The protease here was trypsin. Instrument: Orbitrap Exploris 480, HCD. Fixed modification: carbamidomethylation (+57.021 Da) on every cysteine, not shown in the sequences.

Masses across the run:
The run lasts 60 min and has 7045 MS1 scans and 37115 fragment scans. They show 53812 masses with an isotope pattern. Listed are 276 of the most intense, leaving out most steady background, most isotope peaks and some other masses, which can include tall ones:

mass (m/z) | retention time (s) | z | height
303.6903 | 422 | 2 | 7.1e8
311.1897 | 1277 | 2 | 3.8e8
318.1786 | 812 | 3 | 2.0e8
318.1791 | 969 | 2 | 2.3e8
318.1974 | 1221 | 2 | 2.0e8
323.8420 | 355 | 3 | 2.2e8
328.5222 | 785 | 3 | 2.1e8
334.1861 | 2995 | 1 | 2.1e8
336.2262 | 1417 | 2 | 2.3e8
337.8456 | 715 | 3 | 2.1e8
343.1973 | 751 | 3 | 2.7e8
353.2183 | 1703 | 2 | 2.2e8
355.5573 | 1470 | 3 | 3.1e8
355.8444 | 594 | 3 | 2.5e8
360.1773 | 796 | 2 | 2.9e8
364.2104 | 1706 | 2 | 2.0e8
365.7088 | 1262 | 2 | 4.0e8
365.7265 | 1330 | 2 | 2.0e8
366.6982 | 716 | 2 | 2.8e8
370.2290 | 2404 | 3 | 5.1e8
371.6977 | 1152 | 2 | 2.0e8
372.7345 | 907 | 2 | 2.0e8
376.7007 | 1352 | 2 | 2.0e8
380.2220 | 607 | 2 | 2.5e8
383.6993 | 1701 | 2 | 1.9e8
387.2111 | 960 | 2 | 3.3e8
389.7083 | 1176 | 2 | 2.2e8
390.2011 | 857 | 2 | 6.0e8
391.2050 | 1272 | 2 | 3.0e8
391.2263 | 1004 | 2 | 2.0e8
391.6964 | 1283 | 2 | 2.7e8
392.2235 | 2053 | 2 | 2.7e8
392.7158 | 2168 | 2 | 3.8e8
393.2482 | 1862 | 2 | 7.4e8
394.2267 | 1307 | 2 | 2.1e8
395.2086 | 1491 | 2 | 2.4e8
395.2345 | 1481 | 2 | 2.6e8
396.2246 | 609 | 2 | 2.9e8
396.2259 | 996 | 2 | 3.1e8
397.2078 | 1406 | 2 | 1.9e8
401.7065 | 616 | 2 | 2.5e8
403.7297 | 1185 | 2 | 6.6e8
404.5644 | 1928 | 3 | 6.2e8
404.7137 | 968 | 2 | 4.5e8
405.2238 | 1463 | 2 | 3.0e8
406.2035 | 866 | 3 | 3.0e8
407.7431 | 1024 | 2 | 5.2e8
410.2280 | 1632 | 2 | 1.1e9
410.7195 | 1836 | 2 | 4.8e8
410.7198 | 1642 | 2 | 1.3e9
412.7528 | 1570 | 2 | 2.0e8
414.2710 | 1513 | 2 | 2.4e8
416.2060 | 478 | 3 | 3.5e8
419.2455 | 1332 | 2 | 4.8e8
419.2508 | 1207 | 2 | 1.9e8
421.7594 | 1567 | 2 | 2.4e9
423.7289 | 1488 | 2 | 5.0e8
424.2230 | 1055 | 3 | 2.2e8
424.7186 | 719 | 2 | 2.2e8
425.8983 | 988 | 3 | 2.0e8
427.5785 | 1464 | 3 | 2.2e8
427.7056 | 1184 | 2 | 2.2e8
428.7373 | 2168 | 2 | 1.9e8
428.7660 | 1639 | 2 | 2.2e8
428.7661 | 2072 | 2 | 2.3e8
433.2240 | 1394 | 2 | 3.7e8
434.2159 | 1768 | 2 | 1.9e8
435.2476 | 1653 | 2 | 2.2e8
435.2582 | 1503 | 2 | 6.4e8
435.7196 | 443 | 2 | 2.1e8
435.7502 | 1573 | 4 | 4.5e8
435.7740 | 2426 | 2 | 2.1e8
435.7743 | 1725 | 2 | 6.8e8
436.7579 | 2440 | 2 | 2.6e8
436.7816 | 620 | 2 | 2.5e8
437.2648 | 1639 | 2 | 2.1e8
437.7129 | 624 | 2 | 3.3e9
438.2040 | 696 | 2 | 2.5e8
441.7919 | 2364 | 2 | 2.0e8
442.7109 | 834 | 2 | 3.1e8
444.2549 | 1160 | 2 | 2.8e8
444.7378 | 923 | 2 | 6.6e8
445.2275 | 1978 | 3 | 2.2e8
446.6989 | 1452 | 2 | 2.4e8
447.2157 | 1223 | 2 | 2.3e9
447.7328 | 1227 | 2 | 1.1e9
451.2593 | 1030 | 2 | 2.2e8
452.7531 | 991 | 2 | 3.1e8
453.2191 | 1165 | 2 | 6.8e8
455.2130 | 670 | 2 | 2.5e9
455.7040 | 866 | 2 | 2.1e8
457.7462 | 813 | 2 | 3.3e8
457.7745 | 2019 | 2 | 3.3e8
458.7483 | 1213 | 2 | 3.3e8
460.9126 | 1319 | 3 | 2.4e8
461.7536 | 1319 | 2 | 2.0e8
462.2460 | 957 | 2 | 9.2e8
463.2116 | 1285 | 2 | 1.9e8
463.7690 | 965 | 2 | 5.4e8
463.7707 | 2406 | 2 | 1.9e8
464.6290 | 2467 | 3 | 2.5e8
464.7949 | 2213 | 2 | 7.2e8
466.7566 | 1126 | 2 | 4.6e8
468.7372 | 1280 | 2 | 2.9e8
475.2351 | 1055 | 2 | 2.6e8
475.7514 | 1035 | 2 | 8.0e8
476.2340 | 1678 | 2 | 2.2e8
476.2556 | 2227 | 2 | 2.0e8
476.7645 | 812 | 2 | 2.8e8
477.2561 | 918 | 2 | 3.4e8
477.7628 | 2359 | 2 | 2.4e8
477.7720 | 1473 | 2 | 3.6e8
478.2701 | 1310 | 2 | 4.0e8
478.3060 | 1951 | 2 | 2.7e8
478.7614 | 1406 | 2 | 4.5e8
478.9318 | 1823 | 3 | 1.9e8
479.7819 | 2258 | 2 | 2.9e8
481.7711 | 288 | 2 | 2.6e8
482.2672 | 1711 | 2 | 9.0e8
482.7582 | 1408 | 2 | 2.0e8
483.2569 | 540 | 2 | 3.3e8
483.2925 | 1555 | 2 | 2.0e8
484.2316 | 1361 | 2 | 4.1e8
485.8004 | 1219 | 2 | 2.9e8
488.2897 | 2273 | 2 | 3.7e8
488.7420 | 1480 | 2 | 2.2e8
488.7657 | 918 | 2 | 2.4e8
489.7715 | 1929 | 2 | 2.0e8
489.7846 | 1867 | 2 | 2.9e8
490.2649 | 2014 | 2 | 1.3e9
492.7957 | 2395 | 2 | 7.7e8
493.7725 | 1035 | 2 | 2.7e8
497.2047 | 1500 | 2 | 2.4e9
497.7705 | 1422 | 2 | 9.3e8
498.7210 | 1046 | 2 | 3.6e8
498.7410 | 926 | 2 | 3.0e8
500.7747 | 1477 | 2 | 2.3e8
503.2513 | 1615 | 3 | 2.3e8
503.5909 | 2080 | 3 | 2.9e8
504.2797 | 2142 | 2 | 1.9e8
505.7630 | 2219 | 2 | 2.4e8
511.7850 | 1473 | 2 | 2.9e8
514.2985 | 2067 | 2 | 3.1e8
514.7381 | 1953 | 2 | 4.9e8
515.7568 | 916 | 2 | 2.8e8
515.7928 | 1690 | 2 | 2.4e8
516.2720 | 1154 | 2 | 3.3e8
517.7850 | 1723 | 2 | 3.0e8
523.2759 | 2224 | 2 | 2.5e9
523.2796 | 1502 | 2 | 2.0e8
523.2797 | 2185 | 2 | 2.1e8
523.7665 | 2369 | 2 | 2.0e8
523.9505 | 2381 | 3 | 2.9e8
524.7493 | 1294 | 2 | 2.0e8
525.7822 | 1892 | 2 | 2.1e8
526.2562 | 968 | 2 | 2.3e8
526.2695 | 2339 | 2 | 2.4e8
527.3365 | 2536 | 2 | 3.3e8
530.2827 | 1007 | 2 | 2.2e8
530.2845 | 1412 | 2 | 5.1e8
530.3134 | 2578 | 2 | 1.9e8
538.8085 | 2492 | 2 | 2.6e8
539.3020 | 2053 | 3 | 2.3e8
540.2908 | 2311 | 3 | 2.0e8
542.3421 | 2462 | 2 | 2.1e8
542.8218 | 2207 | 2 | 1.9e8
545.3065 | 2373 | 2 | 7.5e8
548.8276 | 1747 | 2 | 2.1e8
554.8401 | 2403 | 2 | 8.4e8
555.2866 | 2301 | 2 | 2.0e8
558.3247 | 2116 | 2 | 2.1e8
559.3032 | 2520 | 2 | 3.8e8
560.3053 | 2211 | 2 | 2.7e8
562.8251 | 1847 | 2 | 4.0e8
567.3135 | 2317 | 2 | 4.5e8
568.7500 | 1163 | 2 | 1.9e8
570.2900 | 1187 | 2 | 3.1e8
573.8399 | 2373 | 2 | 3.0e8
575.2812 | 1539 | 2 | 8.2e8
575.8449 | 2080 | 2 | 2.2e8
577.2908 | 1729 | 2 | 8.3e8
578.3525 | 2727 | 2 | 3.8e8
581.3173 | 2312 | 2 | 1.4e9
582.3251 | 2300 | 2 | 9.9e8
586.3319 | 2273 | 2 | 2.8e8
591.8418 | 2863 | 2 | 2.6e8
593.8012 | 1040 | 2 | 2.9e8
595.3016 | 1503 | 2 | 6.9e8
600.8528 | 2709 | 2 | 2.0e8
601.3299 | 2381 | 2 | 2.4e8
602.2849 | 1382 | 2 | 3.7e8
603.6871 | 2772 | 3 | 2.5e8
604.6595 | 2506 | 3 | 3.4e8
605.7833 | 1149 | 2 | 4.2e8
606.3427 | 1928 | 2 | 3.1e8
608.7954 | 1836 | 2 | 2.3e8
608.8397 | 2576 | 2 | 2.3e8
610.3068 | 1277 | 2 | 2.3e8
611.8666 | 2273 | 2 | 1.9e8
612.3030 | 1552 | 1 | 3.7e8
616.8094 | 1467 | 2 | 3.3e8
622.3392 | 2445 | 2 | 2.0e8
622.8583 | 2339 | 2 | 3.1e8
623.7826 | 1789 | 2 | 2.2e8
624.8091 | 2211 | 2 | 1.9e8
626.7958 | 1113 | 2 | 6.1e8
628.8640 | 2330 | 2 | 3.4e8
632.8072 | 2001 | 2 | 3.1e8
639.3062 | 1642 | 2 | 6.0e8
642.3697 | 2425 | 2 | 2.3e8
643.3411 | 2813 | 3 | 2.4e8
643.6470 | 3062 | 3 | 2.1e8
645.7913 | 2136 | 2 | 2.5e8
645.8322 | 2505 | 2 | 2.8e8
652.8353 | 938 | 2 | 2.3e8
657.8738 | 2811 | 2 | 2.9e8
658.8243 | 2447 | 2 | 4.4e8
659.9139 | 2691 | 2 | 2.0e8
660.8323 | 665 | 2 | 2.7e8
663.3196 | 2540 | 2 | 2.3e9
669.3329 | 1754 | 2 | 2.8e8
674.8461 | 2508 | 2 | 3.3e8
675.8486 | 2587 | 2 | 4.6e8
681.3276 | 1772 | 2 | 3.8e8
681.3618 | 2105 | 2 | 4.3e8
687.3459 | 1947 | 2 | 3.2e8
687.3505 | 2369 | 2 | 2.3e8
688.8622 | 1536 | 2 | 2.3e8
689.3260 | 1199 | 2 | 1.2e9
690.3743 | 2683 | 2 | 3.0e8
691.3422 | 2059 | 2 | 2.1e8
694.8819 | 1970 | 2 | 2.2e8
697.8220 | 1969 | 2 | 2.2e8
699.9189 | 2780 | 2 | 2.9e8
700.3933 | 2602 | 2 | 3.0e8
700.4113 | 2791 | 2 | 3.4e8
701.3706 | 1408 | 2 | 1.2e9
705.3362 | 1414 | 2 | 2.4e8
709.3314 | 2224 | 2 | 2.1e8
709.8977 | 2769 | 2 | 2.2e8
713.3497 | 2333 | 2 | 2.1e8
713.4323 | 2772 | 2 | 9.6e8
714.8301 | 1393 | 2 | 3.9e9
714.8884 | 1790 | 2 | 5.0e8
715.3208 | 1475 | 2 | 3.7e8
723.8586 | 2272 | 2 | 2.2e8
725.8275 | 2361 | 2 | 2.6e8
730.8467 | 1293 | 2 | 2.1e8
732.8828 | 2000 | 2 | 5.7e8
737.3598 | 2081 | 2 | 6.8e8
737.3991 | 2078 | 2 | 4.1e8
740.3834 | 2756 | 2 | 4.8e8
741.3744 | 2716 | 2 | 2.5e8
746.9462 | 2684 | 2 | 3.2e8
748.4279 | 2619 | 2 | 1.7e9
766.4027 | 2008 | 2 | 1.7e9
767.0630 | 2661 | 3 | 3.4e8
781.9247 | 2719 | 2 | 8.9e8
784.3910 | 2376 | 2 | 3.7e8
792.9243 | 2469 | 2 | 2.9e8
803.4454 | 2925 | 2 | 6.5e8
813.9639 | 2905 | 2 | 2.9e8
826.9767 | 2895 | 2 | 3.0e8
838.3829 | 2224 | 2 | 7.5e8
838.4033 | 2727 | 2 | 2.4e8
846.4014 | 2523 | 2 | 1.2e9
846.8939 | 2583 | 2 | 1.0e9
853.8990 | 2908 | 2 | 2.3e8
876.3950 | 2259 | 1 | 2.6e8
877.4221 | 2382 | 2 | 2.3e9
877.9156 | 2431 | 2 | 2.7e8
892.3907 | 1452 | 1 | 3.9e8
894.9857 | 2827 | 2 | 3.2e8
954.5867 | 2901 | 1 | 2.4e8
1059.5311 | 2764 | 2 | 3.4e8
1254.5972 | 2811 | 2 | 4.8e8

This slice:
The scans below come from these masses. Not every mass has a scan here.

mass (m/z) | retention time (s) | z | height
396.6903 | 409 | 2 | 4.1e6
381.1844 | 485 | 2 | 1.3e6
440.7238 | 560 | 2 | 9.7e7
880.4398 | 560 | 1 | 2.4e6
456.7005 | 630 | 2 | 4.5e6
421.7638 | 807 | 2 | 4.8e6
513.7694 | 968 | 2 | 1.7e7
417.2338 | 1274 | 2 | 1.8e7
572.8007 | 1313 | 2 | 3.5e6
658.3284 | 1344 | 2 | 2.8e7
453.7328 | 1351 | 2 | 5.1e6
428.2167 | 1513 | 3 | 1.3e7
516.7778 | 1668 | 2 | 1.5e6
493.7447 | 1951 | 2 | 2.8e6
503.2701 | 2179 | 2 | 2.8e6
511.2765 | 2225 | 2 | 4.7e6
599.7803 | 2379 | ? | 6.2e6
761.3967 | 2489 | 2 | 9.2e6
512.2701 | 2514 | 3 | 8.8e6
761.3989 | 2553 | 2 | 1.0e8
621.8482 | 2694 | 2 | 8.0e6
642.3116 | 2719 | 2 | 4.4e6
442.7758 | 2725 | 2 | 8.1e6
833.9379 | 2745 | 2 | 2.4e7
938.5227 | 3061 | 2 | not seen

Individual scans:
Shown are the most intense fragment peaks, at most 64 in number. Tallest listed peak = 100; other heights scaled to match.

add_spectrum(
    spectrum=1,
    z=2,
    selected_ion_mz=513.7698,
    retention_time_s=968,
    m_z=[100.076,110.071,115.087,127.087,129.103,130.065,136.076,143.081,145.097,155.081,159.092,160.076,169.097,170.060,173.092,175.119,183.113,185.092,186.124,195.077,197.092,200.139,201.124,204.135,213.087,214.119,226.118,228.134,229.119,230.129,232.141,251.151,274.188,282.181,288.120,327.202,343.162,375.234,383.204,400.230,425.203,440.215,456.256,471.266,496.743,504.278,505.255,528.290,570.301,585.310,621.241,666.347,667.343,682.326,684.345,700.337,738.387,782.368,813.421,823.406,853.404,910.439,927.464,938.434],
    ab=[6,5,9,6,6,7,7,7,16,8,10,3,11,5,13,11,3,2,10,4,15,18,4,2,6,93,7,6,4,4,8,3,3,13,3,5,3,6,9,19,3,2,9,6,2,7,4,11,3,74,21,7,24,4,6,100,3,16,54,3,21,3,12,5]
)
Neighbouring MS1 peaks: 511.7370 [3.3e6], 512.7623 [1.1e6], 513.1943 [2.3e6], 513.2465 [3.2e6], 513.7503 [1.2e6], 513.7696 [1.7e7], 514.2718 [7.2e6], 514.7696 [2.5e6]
First choice: VNIN[+0.9840]GGAPQR 0.99
Fragment annotation: 169.097 is int. AP, 175.119 is y1, 186.124 is a2, 197.092 is b2-NH3, 200.139 is int. NI-CO, 201.124 is int. IN[+0.9840]-CO, 214.119 is b2, 226.118 is int. PQ, 228.134 is int. NI, 229.119 is int. IN[+0.9840], 327.202 is b3, 343.162 is int. NIN[+0.9840], 383.204 is y3-NH3, 400.230 is y3, 425.203 is b4-NH3, 471.266 is y4, 505.255 is precursor-NH3^2, 528.290 is y5, 585.310 is y6, 700.337 is y7, 813.421 is y8, 910.439 is y9-NH3, 927.464 is y9

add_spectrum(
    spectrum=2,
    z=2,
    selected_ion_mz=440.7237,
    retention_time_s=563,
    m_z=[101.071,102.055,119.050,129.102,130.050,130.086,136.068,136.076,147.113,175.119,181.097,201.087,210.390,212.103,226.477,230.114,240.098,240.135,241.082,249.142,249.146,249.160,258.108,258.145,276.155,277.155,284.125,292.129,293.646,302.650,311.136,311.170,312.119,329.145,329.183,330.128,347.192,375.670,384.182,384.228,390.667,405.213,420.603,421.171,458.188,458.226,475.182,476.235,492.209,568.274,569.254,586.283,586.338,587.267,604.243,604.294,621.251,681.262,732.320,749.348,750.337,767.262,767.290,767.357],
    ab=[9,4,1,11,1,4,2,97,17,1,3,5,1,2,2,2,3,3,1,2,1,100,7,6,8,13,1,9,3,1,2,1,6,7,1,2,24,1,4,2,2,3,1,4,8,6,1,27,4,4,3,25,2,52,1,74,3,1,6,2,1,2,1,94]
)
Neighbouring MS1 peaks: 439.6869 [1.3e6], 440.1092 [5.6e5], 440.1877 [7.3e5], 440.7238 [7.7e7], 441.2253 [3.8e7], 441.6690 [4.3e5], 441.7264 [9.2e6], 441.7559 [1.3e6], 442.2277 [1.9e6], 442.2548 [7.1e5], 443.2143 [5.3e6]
First choice: LYQEAEK 0.99
Fragment annotation: 101.071 is imm(Q), 102.055 is imm(E), 129.102 is y1-H2O, 130.086 is y1-NH3, 136.076 is imm(Y), 147.113 is y1, 201.087 is int. EA, 230.114 is int. QE-CO, 240.098 is int. QE-H2O, 249.160 is a2, 258.108 is int. QE, 258.145 is y2-H2O, 276.155 is y2, 277.155 is b2, 292.129 is int. YQ, 293.646 is y5-H2O^2, 302.650 is y5^2, 311.136 is int. QEA-H2O, 312.119 is int. EAE-H2O, 329.145 is int. QEA, 329.183 is y3-H2O, 330.128 is int. EAE, 347.192 is y3, 375.670 is y6-NH3^2, 384.182 is y6^2, 405.213 is b3, 421.171 is int. YQE, 458.188 is int. QEAE, 458.226 is y4-H2O, 476.235 is y4, 492.209 is int. YQEA, 586.283 is y5-H2O, 587.267 is y5-NH3, 604.294 is y5, 749.348 is y6-H2O, 750.337 is y6-NH3, 767.357 is y6

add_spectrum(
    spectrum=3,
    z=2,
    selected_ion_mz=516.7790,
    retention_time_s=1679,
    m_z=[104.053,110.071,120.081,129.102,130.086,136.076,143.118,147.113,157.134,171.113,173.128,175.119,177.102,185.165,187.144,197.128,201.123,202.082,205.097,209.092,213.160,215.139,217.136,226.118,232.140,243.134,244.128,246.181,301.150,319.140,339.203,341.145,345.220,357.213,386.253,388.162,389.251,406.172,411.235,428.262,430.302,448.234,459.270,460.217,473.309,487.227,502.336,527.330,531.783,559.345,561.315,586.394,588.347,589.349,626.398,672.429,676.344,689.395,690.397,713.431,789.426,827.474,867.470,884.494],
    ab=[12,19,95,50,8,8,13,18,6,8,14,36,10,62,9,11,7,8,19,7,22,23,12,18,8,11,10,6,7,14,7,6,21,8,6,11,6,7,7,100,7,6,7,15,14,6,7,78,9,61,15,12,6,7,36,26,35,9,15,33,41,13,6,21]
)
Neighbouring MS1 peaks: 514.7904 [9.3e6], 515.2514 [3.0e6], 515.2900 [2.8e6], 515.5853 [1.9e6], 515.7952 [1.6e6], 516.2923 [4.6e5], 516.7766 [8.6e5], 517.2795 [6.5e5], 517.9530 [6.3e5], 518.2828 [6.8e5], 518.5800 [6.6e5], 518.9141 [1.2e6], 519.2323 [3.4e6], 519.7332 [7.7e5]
First choice: DKLDLICR 0.90
Fragment annotation: 175.119 is y1, 226.118 is b2-H2O, 244.128 is b2, 339.203 is b3-H2O, 357.213 is b3, 448.234 is y3, 459.270 is y7^2, 561.315 is y4, 676.344 is y5, 789.426 is y6

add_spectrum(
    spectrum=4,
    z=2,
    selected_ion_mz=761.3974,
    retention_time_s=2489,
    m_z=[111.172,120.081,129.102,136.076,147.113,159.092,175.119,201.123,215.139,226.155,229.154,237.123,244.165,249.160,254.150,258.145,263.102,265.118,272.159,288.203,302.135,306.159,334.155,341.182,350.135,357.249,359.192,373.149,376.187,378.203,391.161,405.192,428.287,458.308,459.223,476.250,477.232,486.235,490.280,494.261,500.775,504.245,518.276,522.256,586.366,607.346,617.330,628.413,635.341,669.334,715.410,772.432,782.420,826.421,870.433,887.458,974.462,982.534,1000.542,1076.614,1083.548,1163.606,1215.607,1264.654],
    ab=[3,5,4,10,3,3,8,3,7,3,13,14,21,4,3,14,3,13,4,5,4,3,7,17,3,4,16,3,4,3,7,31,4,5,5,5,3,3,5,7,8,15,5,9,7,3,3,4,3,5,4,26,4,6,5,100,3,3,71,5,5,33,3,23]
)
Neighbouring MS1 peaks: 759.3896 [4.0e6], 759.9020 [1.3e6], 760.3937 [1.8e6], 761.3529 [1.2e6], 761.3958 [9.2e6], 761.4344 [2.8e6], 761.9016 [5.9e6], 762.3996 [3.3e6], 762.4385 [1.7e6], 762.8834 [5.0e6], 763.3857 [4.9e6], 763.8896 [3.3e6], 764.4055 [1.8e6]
First choice: SGITYLDGEQGILR 0.99
Fragment annotation: 136.076 is imm(Y), 175.119 is y1, 215.139 is int. IT, 237.123 is int. TY-CO, 254.150 is int. GIT-H2O, 258.145 is b3, 265.118 is int. TY, 272.159 is int. GIT, 288.203 is y2, 341.182 is b4-H2O, 359.192 is b4, 378.203 is y7-NH3^2, 458.308 is y4, 494.261 is a5, 500.775 is y9^2, 504.245 is b5-H2O, 522.256 is b5, 586.366 is y5, 607.346 is a6, 617.330 is b6-H2O, 635.341 is b6, 715.410 is y6, 772.432 is y7, 870.433 is y8-NH3, 887.458 is y8, 982.534 is y9-H2O, 1000.542 is y9, 1163.606 is y10, 1264.654 is y11

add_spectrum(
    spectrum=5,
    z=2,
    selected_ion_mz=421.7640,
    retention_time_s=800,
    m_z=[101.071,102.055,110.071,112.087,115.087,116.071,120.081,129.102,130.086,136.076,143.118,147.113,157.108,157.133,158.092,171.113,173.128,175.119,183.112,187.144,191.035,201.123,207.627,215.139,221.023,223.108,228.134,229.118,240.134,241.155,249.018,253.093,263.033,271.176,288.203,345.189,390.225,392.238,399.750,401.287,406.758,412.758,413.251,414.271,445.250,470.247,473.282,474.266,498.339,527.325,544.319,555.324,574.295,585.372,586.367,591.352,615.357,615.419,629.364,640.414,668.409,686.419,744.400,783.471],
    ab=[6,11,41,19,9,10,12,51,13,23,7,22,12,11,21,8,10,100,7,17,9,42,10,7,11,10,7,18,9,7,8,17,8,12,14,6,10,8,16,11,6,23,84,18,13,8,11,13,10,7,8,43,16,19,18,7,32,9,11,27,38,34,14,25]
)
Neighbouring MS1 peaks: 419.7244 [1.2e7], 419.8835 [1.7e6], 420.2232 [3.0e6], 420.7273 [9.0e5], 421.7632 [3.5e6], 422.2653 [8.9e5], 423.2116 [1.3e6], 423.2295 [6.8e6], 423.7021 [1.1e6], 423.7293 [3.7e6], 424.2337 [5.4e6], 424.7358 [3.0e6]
First choice: RTSPLLR 0.99
Fragment annotation: 112.087 is imm(R-NH3), 157.108 is y1-H2O, 158.092 is y1-NH3, 175.119 is y1, 271.176 is y2-NH3, 288.203 is y2, 345.189 is b3, 401.287 is y3, 412.758 is precursor-H2O^2, 413.251 is precursor-NH3^2, 498.339 is y4, 555.324 is b5, 585.372 is y5, 640.414 is a6, 668.409 is b6, 686.419 is y6

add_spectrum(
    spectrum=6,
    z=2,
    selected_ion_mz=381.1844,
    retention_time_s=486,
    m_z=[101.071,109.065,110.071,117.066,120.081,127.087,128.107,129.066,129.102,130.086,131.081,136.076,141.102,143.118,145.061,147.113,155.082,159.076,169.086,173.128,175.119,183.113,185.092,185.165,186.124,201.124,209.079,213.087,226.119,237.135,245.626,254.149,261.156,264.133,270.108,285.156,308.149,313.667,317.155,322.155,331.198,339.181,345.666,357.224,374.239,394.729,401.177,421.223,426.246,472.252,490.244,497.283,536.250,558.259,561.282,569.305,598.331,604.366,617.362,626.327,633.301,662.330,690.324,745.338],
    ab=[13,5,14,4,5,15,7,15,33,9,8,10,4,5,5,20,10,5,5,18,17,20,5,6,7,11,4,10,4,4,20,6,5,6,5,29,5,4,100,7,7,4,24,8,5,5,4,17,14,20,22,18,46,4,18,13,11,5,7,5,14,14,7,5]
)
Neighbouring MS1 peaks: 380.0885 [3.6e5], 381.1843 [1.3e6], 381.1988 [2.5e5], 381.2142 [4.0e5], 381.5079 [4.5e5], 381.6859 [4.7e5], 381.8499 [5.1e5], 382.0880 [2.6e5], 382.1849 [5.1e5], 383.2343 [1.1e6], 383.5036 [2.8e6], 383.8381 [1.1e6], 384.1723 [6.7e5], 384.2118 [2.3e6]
First choice: AGPDVM[+15.9949]R 0.99
Fragment annotation: 101.071 is a2, 129.066 is b2, 175.119 is y1, 226.119 is b3, 270.108 is int. GPD, 285.156 is y5-CH4SO^2, 308.149 is y5-H2O^2, 313.667 is y6-CH4SO^2, 317.155 is y5^2, 322.155 is y2, 345.666 is y6^2, 357.224 is y3-CH4SO, 421.223 is y3, 472.252 is y4-CH4SO, 536.250 is y4, 569.305 is y5-CH4SO, 626.327 is y6-CH4SO, 633.301 is y5, 690.324 is y6

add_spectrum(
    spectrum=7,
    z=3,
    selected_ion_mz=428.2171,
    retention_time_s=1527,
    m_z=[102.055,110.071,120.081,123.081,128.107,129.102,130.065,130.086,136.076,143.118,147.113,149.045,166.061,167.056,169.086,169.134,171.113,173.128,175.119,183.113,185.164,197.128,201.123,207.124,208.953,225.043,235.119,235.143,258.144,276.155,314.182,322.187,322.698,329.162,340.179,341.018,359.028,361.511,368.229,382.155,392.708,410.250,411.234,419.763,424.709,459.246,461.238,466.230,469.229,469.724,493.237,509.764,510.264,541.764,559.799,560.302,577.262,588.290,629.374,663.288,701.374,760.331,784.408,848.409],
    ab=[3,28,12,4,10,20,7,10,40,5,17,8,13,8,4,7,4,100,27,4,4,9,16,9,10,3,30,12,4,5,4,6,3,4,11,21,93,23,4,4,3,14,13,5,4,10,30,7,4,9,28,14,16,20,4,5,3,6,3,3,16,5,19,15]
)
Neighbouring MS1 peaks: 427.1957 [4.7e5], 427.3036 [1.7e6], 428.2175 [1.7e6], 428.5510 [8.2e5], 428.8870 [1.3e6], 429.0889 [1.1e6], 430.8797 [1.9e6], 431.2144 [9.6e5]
First choice: SIPHM[+15.9949]LEHFR 0.99
Fragment annotation: 102.055 is imm(E), 110.071 is imm(H), 120.081 is imm(F), 173.128 is a2, 175.119 is y1, 183.113 is b2-H2O, 201.123 is b2, 322.187 is y2, 329.162 is y7^3, 361.511 is y8^3, 382.155 is int. PHM[+15.9949], 392.708 is y6-CH4SO^2, 424.709 is y6^2, 459.246 is y3, 461.238 is y7-CH4SO^2, 493.237 is y7^2, 509.764 is y8-CH4SO^2, 510.264 is y8-CH4SO^2+i, 541.764 is y8^2, 588.290 is y4, 701.374 is y5, 784.408 is y6-CH4SO, 848.409 is y6

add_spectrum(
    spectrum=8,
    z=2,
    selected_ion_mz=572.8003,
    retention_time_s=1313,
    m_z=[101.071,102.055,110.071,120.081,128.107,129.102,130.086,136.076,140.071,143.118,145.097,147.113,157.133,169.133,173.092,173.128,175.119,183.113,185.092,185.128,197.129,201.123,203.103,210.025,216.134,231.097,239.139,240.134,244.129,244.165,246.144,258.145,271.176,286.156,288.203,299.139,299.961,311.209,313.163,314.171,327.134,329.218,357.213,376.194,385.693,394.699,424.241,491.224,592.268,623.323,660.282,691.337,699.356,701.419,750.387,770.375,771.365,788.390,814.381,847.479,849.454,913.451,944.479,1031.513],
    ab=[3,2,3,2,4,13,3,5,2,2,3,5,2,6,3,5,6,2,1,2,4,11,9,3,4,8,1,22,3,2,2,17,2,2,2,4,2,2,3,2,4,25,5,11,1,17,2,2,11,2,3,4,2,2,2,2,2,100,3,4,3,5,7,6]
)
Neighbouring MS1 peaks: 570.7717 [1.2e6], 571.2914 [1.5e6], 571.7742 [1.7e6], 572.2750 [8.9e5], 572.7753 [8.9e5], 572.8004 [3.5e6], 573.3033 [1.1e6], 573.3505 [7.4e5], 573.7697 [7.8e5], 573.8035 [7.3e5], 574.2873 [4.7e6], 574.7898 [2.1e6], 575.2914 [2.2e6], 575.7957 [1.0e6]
First choice: ISGVPVTDGSGR 0.99
Fragment annotation: 169.133 is int. VP-CO, 173.128 is a2, 175.119 is y1, 183.113 is b2-H2O, 197.129 is int. VP, 201.123 is b2, 240.134 is b3-H2O, 244.129 is int. SGV, 258.145 is b3, 329.218 is a4, 357.213 is b4, 376.194 is y4, 385.693 is y8-H2O^2, 394.699 is y8^2, 491.224 is y5, 592.268 is y6, 691.337 is y7, 770.375 is y8-H2O, 771.365 is y8-NH3, 788.390 is y8, 944.479 is y10, 1031.513 is y11

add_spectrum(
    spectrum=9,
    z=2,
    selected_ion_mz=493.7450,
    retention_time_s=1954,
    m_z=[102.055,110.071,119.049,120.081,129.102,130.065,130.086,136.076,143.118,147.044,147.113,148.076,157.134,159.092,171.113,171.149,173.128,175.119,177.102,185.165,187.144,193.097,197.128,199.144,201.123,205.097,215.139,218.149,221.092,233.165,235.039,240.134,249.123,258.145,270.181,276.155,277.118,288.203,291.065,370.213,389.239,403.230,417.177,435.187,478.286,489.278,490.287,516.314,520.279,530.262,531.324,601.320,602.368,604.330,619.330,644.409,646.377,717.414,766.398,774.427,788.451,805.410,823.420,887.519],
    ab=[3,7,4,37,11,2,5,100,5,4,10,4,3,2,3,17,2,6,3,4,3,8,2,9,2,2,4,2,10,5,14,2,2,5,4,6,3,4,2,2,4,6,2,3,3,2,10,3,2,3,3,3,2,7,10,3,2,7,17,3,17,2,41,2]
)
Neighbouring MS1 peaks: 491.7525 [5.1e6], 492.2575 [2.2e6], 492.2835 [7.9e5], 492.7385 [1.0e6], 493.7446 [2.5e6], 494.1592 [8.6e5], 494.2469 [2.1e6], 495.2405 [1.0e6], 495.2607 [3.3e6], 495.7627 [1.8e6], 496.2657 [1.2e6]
First choice: YGFETLEK 0.99
Fragment annotation: 102.055 is imm(E), 120.081 is imm(F), 129.102 is y1-H2O, 130.086 is y1-NH3, 136.076 is imm(Y), 147.113 is y1, 177.102 is int. GF-CO, 187.144 is int. TL-CO, 193.097 is a2, 197.128 is int. TL-H2O, 205.097 is int. GF, 215.139 is int. TL, 221.092 is b2, 249.123 is int. FE-CO, 258.145 is y2-H2O, 276.155 is y2, 277.118 is int. FE, 389.239 is y3, 435.187 is int. GFET, 490.287 is y4, 601.320 is y5-H2O, 619.330 is y5, 766.398 is y6, 805.410 is y7-H2O, 823.420 is y7

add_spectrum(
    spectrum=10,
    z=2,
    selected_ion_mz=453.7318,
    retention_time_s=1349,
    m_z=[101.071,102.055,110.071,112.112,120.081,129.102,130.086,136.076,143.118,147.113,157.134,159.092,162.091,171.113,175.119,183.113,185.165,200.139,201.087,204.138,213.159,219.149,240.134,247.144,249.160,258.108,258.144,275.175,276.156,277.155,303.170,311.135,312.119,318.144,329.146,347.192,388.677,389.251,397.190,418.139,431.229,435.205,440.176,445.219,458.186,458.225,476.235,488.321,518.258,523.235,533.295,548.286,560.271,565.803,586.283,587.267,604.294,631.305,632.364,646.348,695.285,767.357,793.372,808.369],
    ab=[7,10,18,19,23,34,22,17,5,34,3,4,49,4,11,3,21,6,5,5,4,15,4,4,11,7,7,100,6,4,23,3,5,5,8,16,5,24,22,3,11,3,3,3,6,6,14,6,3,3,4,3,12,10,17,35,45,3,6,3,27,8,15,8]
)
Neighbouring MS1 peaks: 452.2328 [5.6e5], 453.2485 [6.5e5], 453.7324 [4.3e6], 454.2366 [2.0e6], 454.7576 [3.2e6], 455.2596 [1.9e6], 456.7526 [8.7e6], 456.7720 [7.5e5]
Against scan 2, this peptide measures about 26.02 Da heavier. The peaks in common include that scan's y1, y2, y3, y4, y5 and y6. Moved by the same mass: scan 2's b2 to 303.170, b3 to 431.229.
First choice: [+26.0157]-LYQEAEK 0.70; or something else 0.30
Fragment annotation: 101.071 is imm(Q), 102.055 is imm(E), 112.112 is a1, 129.102 is y1-H2O, 130.086 is y1-NH3, 136.076 is imm(Y), 147.113 is y1, 201.087 is int. EA, 258.108 is int. QE, 258.144 is y2-H2O, 275.175 is a2, 276.156 is y2, 303.170 is b2, 311.135 is int. QEA-H2O, 329.146 is int. QEA, 347.192 is y3, 431.229 is b3, 445.219 is precursor-NH3^2, 458.186 is int. QEAE, 458.225 is y4-H2O, 476.235 is y4, 560.271 is b4, 586.283 is y5-H2O, 587.267 is y5-NH3, 604.294 is y5, 631.305 is b5, 767.357 is y6

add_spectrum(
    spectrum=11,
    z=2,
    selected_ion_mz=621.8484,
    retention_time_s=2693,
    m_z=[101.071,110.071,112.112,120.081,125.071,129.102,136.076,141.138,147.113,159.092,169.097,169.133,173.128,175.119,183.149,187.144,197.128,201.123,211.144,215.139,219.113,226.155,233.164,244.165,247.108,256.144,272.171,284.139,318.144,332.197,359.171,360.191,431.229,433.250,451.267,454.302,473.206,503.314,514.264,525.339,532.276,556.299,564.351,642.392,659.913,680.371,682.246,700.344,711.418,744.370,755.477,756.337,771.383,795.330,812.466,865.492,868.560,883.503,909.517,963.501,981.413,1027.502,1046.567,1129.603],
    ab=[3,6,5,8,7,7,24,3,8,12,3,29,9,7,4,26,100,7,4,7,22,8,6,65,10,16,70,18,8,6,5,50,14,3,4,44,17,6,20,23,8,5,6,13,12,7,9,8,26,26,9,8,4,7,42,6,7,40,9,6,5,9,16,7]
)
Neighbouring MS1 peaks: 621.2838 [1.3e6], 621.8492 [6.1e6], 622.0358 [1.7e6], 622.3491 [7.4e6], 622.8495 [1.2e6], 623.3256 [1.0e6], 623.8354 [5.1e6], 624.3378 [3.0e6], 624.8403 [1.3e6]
First choice: [+26.0157]-LGYATWAPLPK 0.85; or something else 0.15
Fragment annotation: 112.112 is a1, 129.102 is y1-H2O, 136.076 is imm(Y), 147.113 is y1, 159.092 is imm(W), 169.097 is int. AP, 169.133 is a2, 183.149 is int. PL-CO, 197.128 is b2, 211.144 is int. PL, 226.155 is y2-H2O, 244.165 is y2, 332.197 is a3, 359.171 is int. ATW, 360.191 is b3, 431.229 is b4, 433.250 is y8-H2O^2, 454.302 is y4, 514.264 is b5-H2O, 525.339 is y5, 532.276 is b5, 700.344 is b6-H2O, 711.418 is y6, 771.383 is b7-H2O, 812.466 is y7, 865.492 is y8-H2O, 883.503 is y8, 1046.567 is y9

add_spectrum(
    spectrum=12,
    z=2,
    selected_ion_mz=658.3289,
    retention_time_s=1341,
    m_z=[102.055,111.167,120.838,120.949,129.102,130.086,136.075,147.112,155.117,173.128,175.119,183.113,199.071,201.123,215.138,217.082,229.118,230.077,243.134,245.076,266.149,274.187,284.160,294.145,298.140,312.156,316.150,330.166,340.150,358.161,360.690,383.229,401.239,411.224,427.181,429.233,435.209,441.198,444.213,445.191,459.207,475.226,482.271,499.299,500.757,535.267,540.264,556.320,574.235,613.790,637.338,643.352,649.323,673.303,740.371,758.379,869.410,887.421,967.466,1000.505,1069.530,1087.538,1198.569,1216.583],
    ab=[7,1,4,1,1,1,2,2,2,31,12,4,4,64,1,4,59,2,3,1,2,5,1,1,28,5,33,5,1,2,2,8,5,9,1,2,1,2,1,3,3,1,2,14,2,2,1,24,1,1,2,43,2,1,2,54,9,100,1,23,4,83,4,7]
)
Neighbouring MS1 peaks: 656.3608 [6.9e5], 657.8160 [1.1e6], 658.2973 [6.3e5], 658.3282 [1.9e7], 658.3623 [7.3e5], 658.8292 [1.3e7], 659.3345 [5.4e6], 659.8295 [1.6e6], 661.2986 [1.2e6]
First choice: VESIEDSGPQVR 0.99
Fragment annotation: 102.055 is imm(E), 175.119 is y1, 199.071 is int. ES-H2O, 201.123 is a2, 215.138 is int. IE-CO, 217.082 is int. ES, 229.118 is b2, 243.134 is int. IE, 245.076 is int. ED, 274.187 is y2, 298.140 is b3-H2O, 312.156 is int. ESI-H2O, 316.150 is b3, 330.166 is int. ESI, 340.150 is int. IED-H2O, 358.161 is int. IED, 401.239 is a4, 411.224 is b4-H2O, 429.233 is b4, 435.209 is y8-H2O^2, 444.213 is y8^2, 445.191 is int. SIED, 459.207 is int. ESIE, 482.271 is y4-NH3, 499.299 is y4, 500.757 is y9^2, 535.267 is y10-H2O^2, 540.264 is b5-H2O, 556.320 is y5, 643.352 is y6, 649.323 is precursor-H2O^2, 673.303 is b6, 740.371 is y7-H2O, 758.379 is y7, 869.410 is y8-H2O, 887.421 is y8, 1000.505 is y9, 1069.530 is y10-H2O, 1087.538 is y10, 1198.569 is y11-H2O, 1216.583 is y11

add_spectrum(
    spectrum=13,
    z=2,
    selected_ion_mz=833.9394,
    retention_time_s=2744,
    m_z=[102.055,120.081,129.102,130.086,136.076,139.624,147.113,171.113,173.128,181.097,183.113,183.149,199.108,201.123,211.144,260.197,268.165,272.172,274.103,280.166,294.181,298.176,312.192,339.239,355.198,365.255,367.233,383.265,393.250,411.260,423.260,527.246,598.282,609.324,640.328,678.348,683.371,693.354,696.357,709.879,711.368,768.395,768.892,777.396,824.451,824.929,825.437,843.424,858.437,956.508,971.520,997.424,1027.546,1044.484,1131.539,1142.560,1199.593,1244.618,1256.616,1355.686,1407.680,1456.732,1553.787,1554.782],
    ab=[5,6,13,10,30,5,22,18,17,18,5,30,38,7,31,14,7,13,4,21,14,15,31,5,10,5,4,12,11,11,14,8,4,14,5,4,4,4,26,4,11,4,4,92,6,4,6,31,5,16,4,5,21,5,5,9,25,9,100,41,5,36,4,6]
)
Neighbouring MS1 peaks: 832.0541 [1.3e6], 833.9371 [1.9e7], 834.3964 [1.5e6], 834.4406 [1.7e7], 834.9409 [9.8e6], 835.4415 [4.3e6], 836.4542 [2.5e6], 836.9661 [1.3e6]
First choice: IPTVGGDALFSGEYIK 0.99
Fragment annotation: 102.055 is imm(E), 120.081 is imm(F), 129.102 is y1-H2O, 130.086 is y1-NH3, 136.076 is imm(Y), 147.113 is y1, 171.113 is int. PT-CO, 173.128 is int. TV-CO, 181.097 is int. PT-H2O, 183.113 is int. TV-H2O, 183.149 is a2, 199.108 is int. PT, 201.123 is int. TV, 211.144 is b2, 260.197 is y2, 274.103 is int. SGE, 280.166 is int. PTV-H2O, 294.181 is b3-H2O, 298.176 is int. PTV, 312.192 is b3, 355.198 is int. PTVG, 383.265 is a4, 393.250 is b4-H2O, 411.260 is b4, 423.260 is y3, 527.246 is int. PTVGGD, 609.324 is y5, 640.328 is b7, 678.348 is y13^2, 683.371 is a8, 693.354 is b8-H2O, 696.357 is y6, 711.368 is b8, 768.395 is y15-H2O^2, 768.892 is y15-H2O^2+i, 777.396 is y15^2, 824.451 is b9, 824.929 is precursor-H2O^2, 825.437 is precursor-H2O^2+i, 843.424 is y7, 956.508 is y8, 971.520 is b10, 1027.546 is y9, 1199.593 is y11, 1244.618 is b13, 1256.616 is y12, 1355.686 is y13, 1407.680 is b14, 1456.732 is y14, 1553.787 is y15, 1554.782 is y15+i

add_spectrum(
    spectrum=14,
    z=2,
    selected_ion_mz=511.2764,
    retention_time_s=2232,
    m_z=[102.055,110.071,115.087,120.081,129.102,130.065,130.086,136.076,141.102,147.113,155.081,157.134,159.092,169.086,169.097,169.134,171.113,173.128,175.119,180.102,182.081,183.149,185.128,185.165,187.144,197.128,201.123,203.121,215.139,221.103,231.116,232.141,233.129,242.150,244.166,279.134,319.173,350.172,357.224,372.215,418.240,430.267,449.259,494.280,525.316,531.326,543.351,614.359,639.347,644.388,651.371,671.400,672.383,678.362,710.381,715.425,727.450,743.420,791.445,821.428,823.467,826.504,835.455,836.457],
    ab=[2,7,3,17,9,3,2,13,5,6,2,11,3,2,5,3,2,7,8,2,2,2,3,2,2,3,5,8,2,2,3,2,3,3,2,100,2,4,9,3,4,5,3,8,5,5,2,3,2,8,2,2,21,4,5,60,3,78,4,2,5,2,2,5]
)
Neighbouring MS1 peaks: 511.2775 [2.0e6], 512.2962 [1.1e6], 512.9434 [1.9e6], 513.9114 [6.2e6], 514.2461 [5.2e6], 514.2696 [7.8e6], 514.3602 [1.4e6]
First choice: MVLM[+15.9949]IVSGR 0.90
Fragment annotation: 175.119 is y1, 203.121 is a2, 231.116 is b2, 232.141 is y2, 319.173 is y3, 418.240 is y4, 531.326 is y5, 614.359 is y6-CH4SO, 678.362 is y6, 727.450 is y7-CH4SO, 791.445 is y7

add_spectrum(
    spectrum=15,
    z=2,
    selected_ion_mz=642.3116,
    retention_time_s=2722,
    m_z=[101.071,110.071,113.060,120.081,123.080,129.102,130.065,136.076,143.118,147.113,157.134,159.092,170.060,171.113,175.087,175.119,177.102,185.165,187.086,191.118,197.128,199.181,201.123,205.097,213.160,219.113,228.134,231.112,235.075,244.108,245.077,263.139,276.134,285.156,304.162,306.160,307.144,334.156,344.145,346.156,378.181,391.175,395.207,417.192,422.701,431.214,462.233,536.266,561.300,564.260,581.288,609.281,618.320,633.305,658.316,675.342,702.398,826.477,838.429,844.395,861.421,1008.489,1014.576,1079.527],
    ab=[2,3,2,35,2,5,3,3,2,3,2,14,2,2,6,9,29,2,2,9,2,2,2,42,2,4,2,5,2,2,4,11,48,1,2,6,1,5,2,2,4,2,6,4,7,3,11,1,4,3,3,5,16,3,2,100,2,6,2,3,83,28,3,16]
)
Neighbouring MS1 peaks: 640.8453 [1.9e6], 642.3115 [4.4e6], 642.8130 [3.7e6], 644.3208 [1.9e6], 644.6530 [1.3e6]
First choice: GFAFWGGVGTER 0.99
Fragment annotation: 120.081 is imm(F), 159.092 is imm(W), 175.119 is y1, 177.102 is a2, 187.086 is b2-H2O, 191.118 is int. FA-CO, 205.097 is b2, 219.113 is int. FA, 244.108 is int. WG, 276.134 is b3, 304.162 is y2, 306.160 is int. FW-CO, 334.156 is int. FW, 391.175 is int. FWG, 422.701 is y8-NH3^2, 431.214 is y8^2, 462.233 is y4, 561.300 is y5, 581.288 is a5, 609.281 is b5, 618.320 is y6, 633.305 is precursor-H2O^2, 658.316 is y7-NH3, 675.342 is y7, 844.395 is y8-NH3, 861.421 is y8, 1008.489 is y9, 1079.527 is y10

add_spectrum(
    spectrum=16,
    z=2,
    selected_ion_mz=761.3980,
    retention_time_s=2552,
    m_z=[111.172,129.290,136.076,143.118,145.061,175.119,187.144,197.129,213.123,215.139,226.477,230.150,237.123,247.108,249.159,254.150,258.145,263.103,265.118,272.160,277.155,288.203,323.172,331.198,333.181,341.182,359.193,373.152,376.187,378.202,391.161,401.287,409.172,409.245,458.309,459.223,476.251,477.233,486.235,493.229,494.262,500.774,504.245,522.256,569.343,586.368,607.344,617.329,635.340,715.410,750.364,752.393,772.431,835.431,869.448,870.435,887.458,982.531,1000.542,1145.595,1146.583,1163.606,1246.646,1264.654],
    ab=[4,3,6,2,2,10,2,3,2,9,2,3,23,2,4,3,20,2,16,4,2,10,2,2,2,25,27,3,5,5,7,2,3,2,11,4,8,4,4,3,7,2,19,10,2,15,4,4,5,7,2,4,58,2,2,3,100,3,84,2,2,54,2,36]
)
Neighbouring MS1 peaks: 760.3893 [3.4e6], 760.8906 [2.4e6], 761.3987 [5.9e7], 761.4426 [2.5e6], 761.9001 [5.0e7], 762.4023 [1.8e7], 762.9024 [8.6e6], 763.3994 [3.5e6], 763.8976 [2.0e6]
Same precursor as scan 4. The peaks in common include that scan's y5, y6, y7, y8, y9, y9^2, y10 and y11.
First choice: SGITYLDGEQGILR 0.99
Fragment annotation: 136.076 is imm(Y), 145.061 is b2, 175.119 is y1, 187.144 is int. IT-CO, 197.129 is int. IT-H2O, 215.139 is int. IT, 230.150 is a3, 237.123 is int. TY-CO, 247.108 is int. TY-H2O, 249.159 is int. YL-CO, 254.150 is int. GIT-H2O, 258.145 is b3, 265.118 is int. TY, 272.160 is int. GIT, 277.155 is int. YL, 288.203 is y2, 331.198 is a4, 341.182 is b4-H2O, 359.193 is b4, 378.202 is y7-NH3^2, 401.287 is y3, 458.309 is y4, 493.229 is int. TYLD, 494.262 is a5, 500.774 is y9^2, 504.245 is b5-H2O, 522.256 is b5, 569.343 is y5-NH3, 586.368 is y5, 607.344 is a6, 617.329 is b6-H2O, 635.340 is b6, 715.410 is y6, 750.364 is b7, 752.393 is precursor-H2O^2, 772.431 is y7, 869.448 is y8-H2O, 870.435 is y8-NH3, 887.458 is y8, 982.531 is y9-H2O, 1000.542 is y9, 1145.595 is y10-H2O, 1146.583 is y10-NH3, 1163.606 is y10, 1246.646 is y11-H2O, 1264.654 is y11

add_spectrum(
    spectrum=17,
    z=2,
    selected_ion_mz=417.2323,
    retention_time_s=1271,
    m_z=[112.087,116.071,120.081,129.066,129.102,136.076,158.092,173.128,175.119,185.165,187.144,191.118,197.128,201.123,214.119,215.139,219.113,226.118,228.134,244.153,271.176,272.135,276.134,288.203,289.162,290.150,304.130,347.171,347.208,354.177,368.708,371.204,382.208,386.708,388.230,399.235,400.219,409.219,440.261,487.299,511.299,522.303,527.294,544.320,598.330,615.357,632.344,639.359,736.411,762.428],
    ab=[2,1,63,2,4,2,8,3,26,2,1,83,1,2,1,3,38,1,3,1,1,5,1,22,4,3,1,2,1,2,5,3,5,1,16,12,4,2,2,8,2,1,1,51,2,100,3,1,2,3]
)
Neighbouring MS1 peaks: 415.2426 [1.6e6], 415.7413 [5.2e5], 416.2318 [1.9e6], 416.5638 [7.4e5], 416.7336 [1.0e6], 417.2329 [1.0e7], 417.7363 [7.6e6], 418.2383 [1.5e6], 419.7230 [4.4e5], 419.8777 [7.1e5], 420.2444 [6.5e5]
First choice: AFAGVVNR 0.90
Fragment annotation: 112.087 is imm(R-NH3), 120.081 is imm(F), 129.066 is int. AG, 158.092 is y1-NH3, 175.119 is y1, 191.118 is a2, 214.119 is int. VN, 219.113 is b2, 228.134 is int. AGV, 244.153 is y4^2, 276.134 is int. FAG, 289.162 is y2, 290.150 is b3, 347.171 is b4, 371.204 is y3-NH3, 388.230 is y3, 487.299 is y4, 527.294 is b6-H2O, 544.320 is y5, 598.330 is y6-NH3, 615.357 is y6, 762.428 is y7

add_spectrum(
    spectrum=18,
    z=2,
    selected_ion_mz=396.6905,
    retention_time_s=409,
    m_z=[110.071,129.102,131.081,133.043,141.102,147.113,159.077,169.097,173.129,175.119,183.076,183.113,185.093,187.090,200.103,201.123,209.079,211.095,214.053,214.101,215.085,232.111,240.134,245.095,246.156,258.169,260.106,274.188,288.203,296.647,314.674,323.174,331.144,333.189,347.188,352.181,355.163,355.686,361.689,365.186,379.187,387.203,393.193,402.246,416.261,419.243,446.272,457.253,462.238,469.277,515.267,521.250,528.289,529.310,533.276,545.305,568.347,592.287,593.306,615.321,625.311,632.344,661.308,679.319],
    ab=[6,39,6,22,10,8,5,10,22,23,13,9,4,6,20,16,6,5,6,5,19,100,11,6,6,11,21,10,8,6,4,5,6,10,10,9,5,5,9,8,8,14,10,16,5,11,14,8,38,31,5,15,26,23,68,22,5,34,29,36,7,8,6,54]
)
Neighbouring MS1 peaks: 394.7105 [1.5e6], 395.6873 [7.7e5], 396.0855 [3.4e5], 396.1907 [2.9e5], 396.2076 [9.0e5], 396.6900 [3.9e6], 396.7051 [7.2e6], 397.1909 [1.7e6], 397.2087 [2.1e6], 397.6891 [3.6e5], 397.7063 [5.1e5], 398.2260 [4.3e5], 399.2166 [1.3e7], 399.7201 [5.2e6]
First choice: CVAPM[+15.9949]AK 0.99
Fragment annotation: 129.102 is y1-H2O, 133.043 is a1, 147.113 is y1, 201.123 is y2-NH3, 232.111 is a2, 260.106 is b2, 331.144 is b3, 365.186 is y3, 462.238 is y4, 469.277 is y5-CH4SO, 533.276 is y5, 568.347 is y6-CH4SO, 615.321 is y6-NH3, 632.344 is y6

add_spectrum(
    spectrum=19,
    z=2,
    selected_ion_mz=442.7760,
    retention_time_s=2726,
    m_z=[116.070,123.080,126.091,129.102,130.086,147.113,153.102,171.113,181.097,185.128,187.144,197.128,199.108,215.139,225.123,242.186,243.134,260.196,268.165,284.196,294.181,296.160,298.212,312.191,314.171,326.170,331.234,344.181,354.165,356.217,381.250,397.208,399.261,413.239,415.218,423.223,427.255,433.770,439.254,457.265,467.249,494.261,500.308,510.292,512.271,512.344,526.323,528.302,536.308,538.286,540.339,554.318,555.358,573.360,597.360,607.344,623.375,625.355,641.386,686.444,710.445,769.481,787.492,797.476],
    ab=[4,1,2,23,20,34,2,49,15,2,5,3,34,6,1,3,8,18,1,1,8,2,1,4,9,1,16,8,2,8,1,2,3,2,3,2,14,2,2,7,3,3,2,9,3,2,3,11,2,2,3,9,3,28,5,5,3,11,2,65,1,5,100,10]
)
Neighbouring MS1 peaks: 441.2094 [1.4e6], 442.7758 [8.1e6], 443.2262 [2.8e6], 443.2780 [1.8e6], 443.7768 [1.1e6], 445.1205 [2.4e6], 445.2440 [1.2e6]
First choice: ELATPLLK 0.90
Fragment annotation: 129.102 is y1-H2O, 130.086 is y1-NH3, 147.113 is y1, 215.139 is a2, 225.123 is b2-H2O, 242.186 is y2-H2O, 243.134 is b2, 260.196 is y2, 294.181 is int. TPL-H2O, 296.160 is b3-H2O, 312.191 is int. TPL, 314.171 is b3, 397.208 is b4-H2O, 415.218 is b4, 433.770 is precursor-H2O^2, 494.261 is b5-H2O, 512.271 is b5, 597.360 is a6, 607.344 is b6-H2O, 625.355 is b6

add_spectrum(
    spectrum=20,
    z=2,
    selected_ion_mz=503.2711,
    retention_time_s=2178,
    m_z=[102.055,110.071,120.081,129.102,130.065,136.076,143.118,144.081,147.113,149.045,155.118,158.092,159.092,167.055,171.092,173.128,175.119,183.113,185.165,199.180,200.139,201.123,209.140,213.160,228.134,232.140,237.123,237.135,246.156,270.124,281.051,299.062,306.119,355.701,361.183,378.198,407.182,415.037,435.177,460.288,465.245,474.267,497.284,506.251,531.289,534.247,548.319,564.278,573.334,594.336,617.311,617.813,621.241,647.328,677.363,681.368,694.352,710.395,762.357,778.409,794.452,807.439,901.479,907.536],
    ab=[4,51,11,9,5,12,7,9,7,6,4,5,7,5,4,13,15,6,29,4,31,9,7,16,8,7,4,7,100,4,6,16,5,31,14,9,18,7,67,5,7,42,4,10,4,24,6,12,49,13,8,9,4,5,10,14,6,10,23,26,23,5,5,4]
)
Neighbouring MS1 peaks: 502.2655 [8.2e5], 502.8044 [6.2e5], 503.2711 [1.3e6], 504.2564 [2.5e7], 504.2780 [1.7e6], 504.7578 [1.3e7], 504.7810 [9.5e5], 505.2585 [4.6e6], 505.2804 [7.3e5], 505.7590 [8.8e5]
First choice: NLTLWSGSK 0.80; or something else 0.20
Fragment annotation: 129.102 is y1-H2O, 147.113 is y1, 159.092 is imm(W), 200.139 is a2, 228.134 is b2, 378.198 is y4, 564.278 is y5, 677.363 is y6, 778.409 is y7

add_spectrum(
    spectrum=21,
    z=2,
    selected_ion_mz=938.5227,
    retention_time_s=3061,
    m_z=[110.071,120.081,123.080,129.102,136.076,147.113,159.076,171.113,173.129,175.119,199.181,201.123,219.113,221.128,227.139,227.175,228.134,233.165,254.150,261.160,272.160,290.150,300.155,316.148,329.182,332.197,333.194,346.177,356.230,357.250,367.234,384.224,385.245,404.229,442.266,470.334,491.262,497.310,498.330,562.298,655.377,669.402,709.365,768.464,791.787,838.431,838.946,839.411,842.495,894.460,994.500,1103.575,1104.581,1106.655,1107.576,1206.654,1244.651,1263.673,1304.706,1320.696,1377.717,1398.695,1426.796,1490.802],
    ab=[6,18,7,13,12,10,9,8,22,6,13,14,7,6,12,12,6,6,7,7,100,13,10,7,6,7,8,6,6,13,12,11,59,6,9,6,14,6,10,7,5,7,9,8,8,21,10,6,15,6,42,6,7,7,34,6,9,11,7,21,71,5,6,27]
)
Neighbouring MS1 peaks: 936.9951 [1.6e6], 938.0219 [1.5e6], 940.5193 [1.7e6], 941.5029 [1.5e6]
First choice: SAIILGGGVIGVEFASAWK picked at isotope +1 0.99
Fragment annotation: 120.081 is imm(F), 129.102 is y1-H2O, 147.113 is y1, 159.076 is b2, 171.113 is int. LG, 199.181 is int. II-CO, 219.113 is int. FA, 227.175 is int. II, 228.134 is int. LGG, 254.150 is b3-H2O, 272.160 is b3, 333.194 is y2, 357.250 is a4, 367.234 is b4-H2O, 385.245 is b4, 404.229 is y3, 470.334 is a5, 491.262 is y4, 498.330 is b5, 562.298 is y5, 709.365 is y6, 768.464 is b9, 994.500 is y9, 1107.576 is y10, 1206.654 is y11, 1263.673 is y12, 1320.696 is y13, 1377.717 is y14, 1490.802 is y15

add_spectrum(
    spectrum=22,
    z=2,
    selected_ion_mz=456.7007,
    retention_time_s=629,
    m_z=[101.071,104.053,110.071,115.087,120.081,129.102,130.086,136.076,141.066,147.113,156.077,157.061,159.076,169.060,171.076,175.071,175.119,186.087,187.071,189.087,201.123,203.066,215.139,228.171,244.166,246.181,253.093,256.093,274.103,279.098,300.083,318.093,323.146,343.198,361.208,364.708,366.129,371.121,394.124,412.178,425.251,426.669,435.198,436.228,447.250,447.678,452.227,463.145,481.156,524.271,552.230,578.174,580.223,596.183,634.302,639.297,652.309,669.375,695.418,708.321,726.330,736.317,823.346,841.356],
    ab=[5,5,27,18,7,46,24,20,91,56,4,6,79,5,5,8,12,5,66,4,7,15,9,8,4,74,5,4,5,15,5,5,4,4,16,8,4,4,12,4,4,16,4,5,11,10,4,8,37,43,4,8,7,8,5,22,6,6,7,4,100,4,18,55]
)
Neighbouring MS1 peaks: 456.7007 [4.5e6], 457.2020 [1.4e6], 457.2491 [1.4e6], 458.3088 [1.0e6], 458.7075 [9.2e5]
First choice: ADSDYDVK 0.99
Fragment annotation: 129.102 is y1-H2O, 130.086 is y1-NH3, 136.076 is imm(Y), 147.113 is y1, 159.076 is a2, 169.060 is b2-H2O, 175.071 is int. DS-CO, 187.071 is b2, 203.066 is int. DS, 228.171 is y2-H2O, 246.181 is y2, 256.093 is b3-H2O, 274.103 is b3, 279.098 is int. DY, 300.083 is int. DSD-H2O, 318.093 is int. DSD, 343.198 is y3-H2O, 361.208 is y3, 366.129 is int. SDY, 371.121 is b4-H2O, 394.124 is int. DYD, 412.178 is y7-H2O^2, 481.156 is int. DSDY, 524.271 is y4, 639.297 is y5, 708.321 is y6-H2O, 726.330 is y6, 823.346 is y7-H2O, 841.356 is y7

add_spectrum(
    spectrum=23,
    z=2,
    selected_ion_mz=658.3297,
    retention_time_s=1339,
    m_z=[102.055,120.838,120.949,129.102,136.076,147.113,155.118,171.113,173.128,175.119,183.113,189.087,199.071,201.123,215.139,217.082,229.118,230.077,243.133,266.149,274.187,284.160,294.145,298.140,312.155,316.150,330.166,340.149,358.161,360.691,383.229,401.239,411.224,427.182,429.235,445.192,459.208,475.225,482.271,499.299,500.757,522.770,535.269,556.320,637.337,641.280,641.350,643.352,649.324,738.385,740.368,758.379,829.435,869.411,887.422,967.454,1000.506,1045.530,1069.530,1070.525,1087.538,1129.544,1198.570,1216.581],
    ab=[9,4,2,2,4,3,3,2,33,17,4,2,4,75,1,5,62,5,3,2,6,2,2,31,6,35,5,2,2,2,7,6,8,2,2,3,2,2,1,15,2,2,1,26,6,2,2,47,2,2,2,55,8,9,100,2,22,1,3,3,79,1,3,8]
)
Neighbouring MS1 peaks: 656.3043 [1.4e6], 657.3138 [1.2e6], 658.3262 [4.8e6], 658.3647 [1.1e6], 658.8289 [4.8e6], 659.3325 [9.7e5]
Same precursor as scan 12 and at about the same time. Shared peaks include that scan's y5, y6, y7, y8, y9, y9^2, y10 and y11.
First choice: VESIEDSGPQVR 0.99
Fragment annotation: 102.055 is imm(E), 175.119 is y1, 189.087 is int. ES-CO, 199.071 is int. ES-H2O, 201.123 is a2, 215.139 is int. IE-CO, 217.082 is int. ES, 229.118 is b2, 243.133 is int. IE, 274.187 is y2, 298.140 is b3-H2O, 312.155 is int. ESI-H2O, 316.150 is b3, 330.166 is int. ESI, 340.149 is int. IED-H2O, 358.161 is int. IED, 401.239 is a4, 411.224 is b4-H2O, 429.235 is b4, 445.192 is int. SIED, 459.208 is int. ESIE, 482.271 is y4-NH3, 499.299 is y4, 500.757 is y9^2, 535.269 is y10-H2O^2, 556.320 is y5, 643.352 is y6, 649.324 is precursor-H2O^2, 740.368 is y7-H2O, 758.379 is y7, 869.411 is y8-H2O, 887.422 is y8, 1000.506 is y9, 1069.530 is y10-H2O, 1070.525 is y10-H2O+i, 1087.538 is y10, 1198.570 is y11-H2O, 1216.581 is y11

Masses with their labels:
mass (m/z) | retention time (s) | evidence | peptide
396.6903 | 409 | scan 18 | CVAPM[+15.9949]AK
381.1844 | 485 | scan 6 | AGPDVM[+15.9949]R
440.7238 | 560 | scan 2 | LYQEAEK
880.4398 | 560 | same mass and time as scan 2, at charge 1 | LYQEAEK
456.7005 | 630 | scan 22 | ADSDYDVK
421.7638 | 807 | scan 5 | RTSPLLR
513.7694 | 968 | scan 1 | VNIN[+0.9840]GGAPQR
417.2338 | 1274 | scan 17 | AFAGVVNR
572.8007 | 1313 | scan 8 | ISGVPVTDGSGR
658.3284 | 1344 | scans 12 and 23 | VESIEDSGPQVR
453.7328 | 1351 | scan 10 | [+26.0157]-LYQEAEK (uncertain)
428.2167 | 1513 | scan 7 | SIPHM[+15.9949]LEHFR
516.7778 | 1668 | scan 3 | DKLDLICR
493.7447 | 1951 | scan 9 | YGFETLEK
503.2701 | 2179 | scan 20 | NLTLWSGSK (uncertain)
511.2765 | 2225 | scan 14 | MVLM[+15.9949]IVSGR
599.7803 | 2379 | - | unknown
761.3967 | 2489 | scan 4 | SGITYLDGEQGILR
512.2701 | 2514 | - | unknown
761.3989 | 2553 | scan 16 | SGITYLDGEQGILR
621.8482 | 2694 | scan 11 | [+26.0157]-LGYATWAPLPK
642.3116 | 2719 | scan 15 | GFAFWGGVGTER
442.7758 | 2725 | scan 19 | ELATPLLK
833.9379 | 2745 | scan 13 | IPTVGGDALFSGEYIK
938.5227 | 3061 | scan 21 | SAIILGGGVIGVEFASAWK picked at isotope +1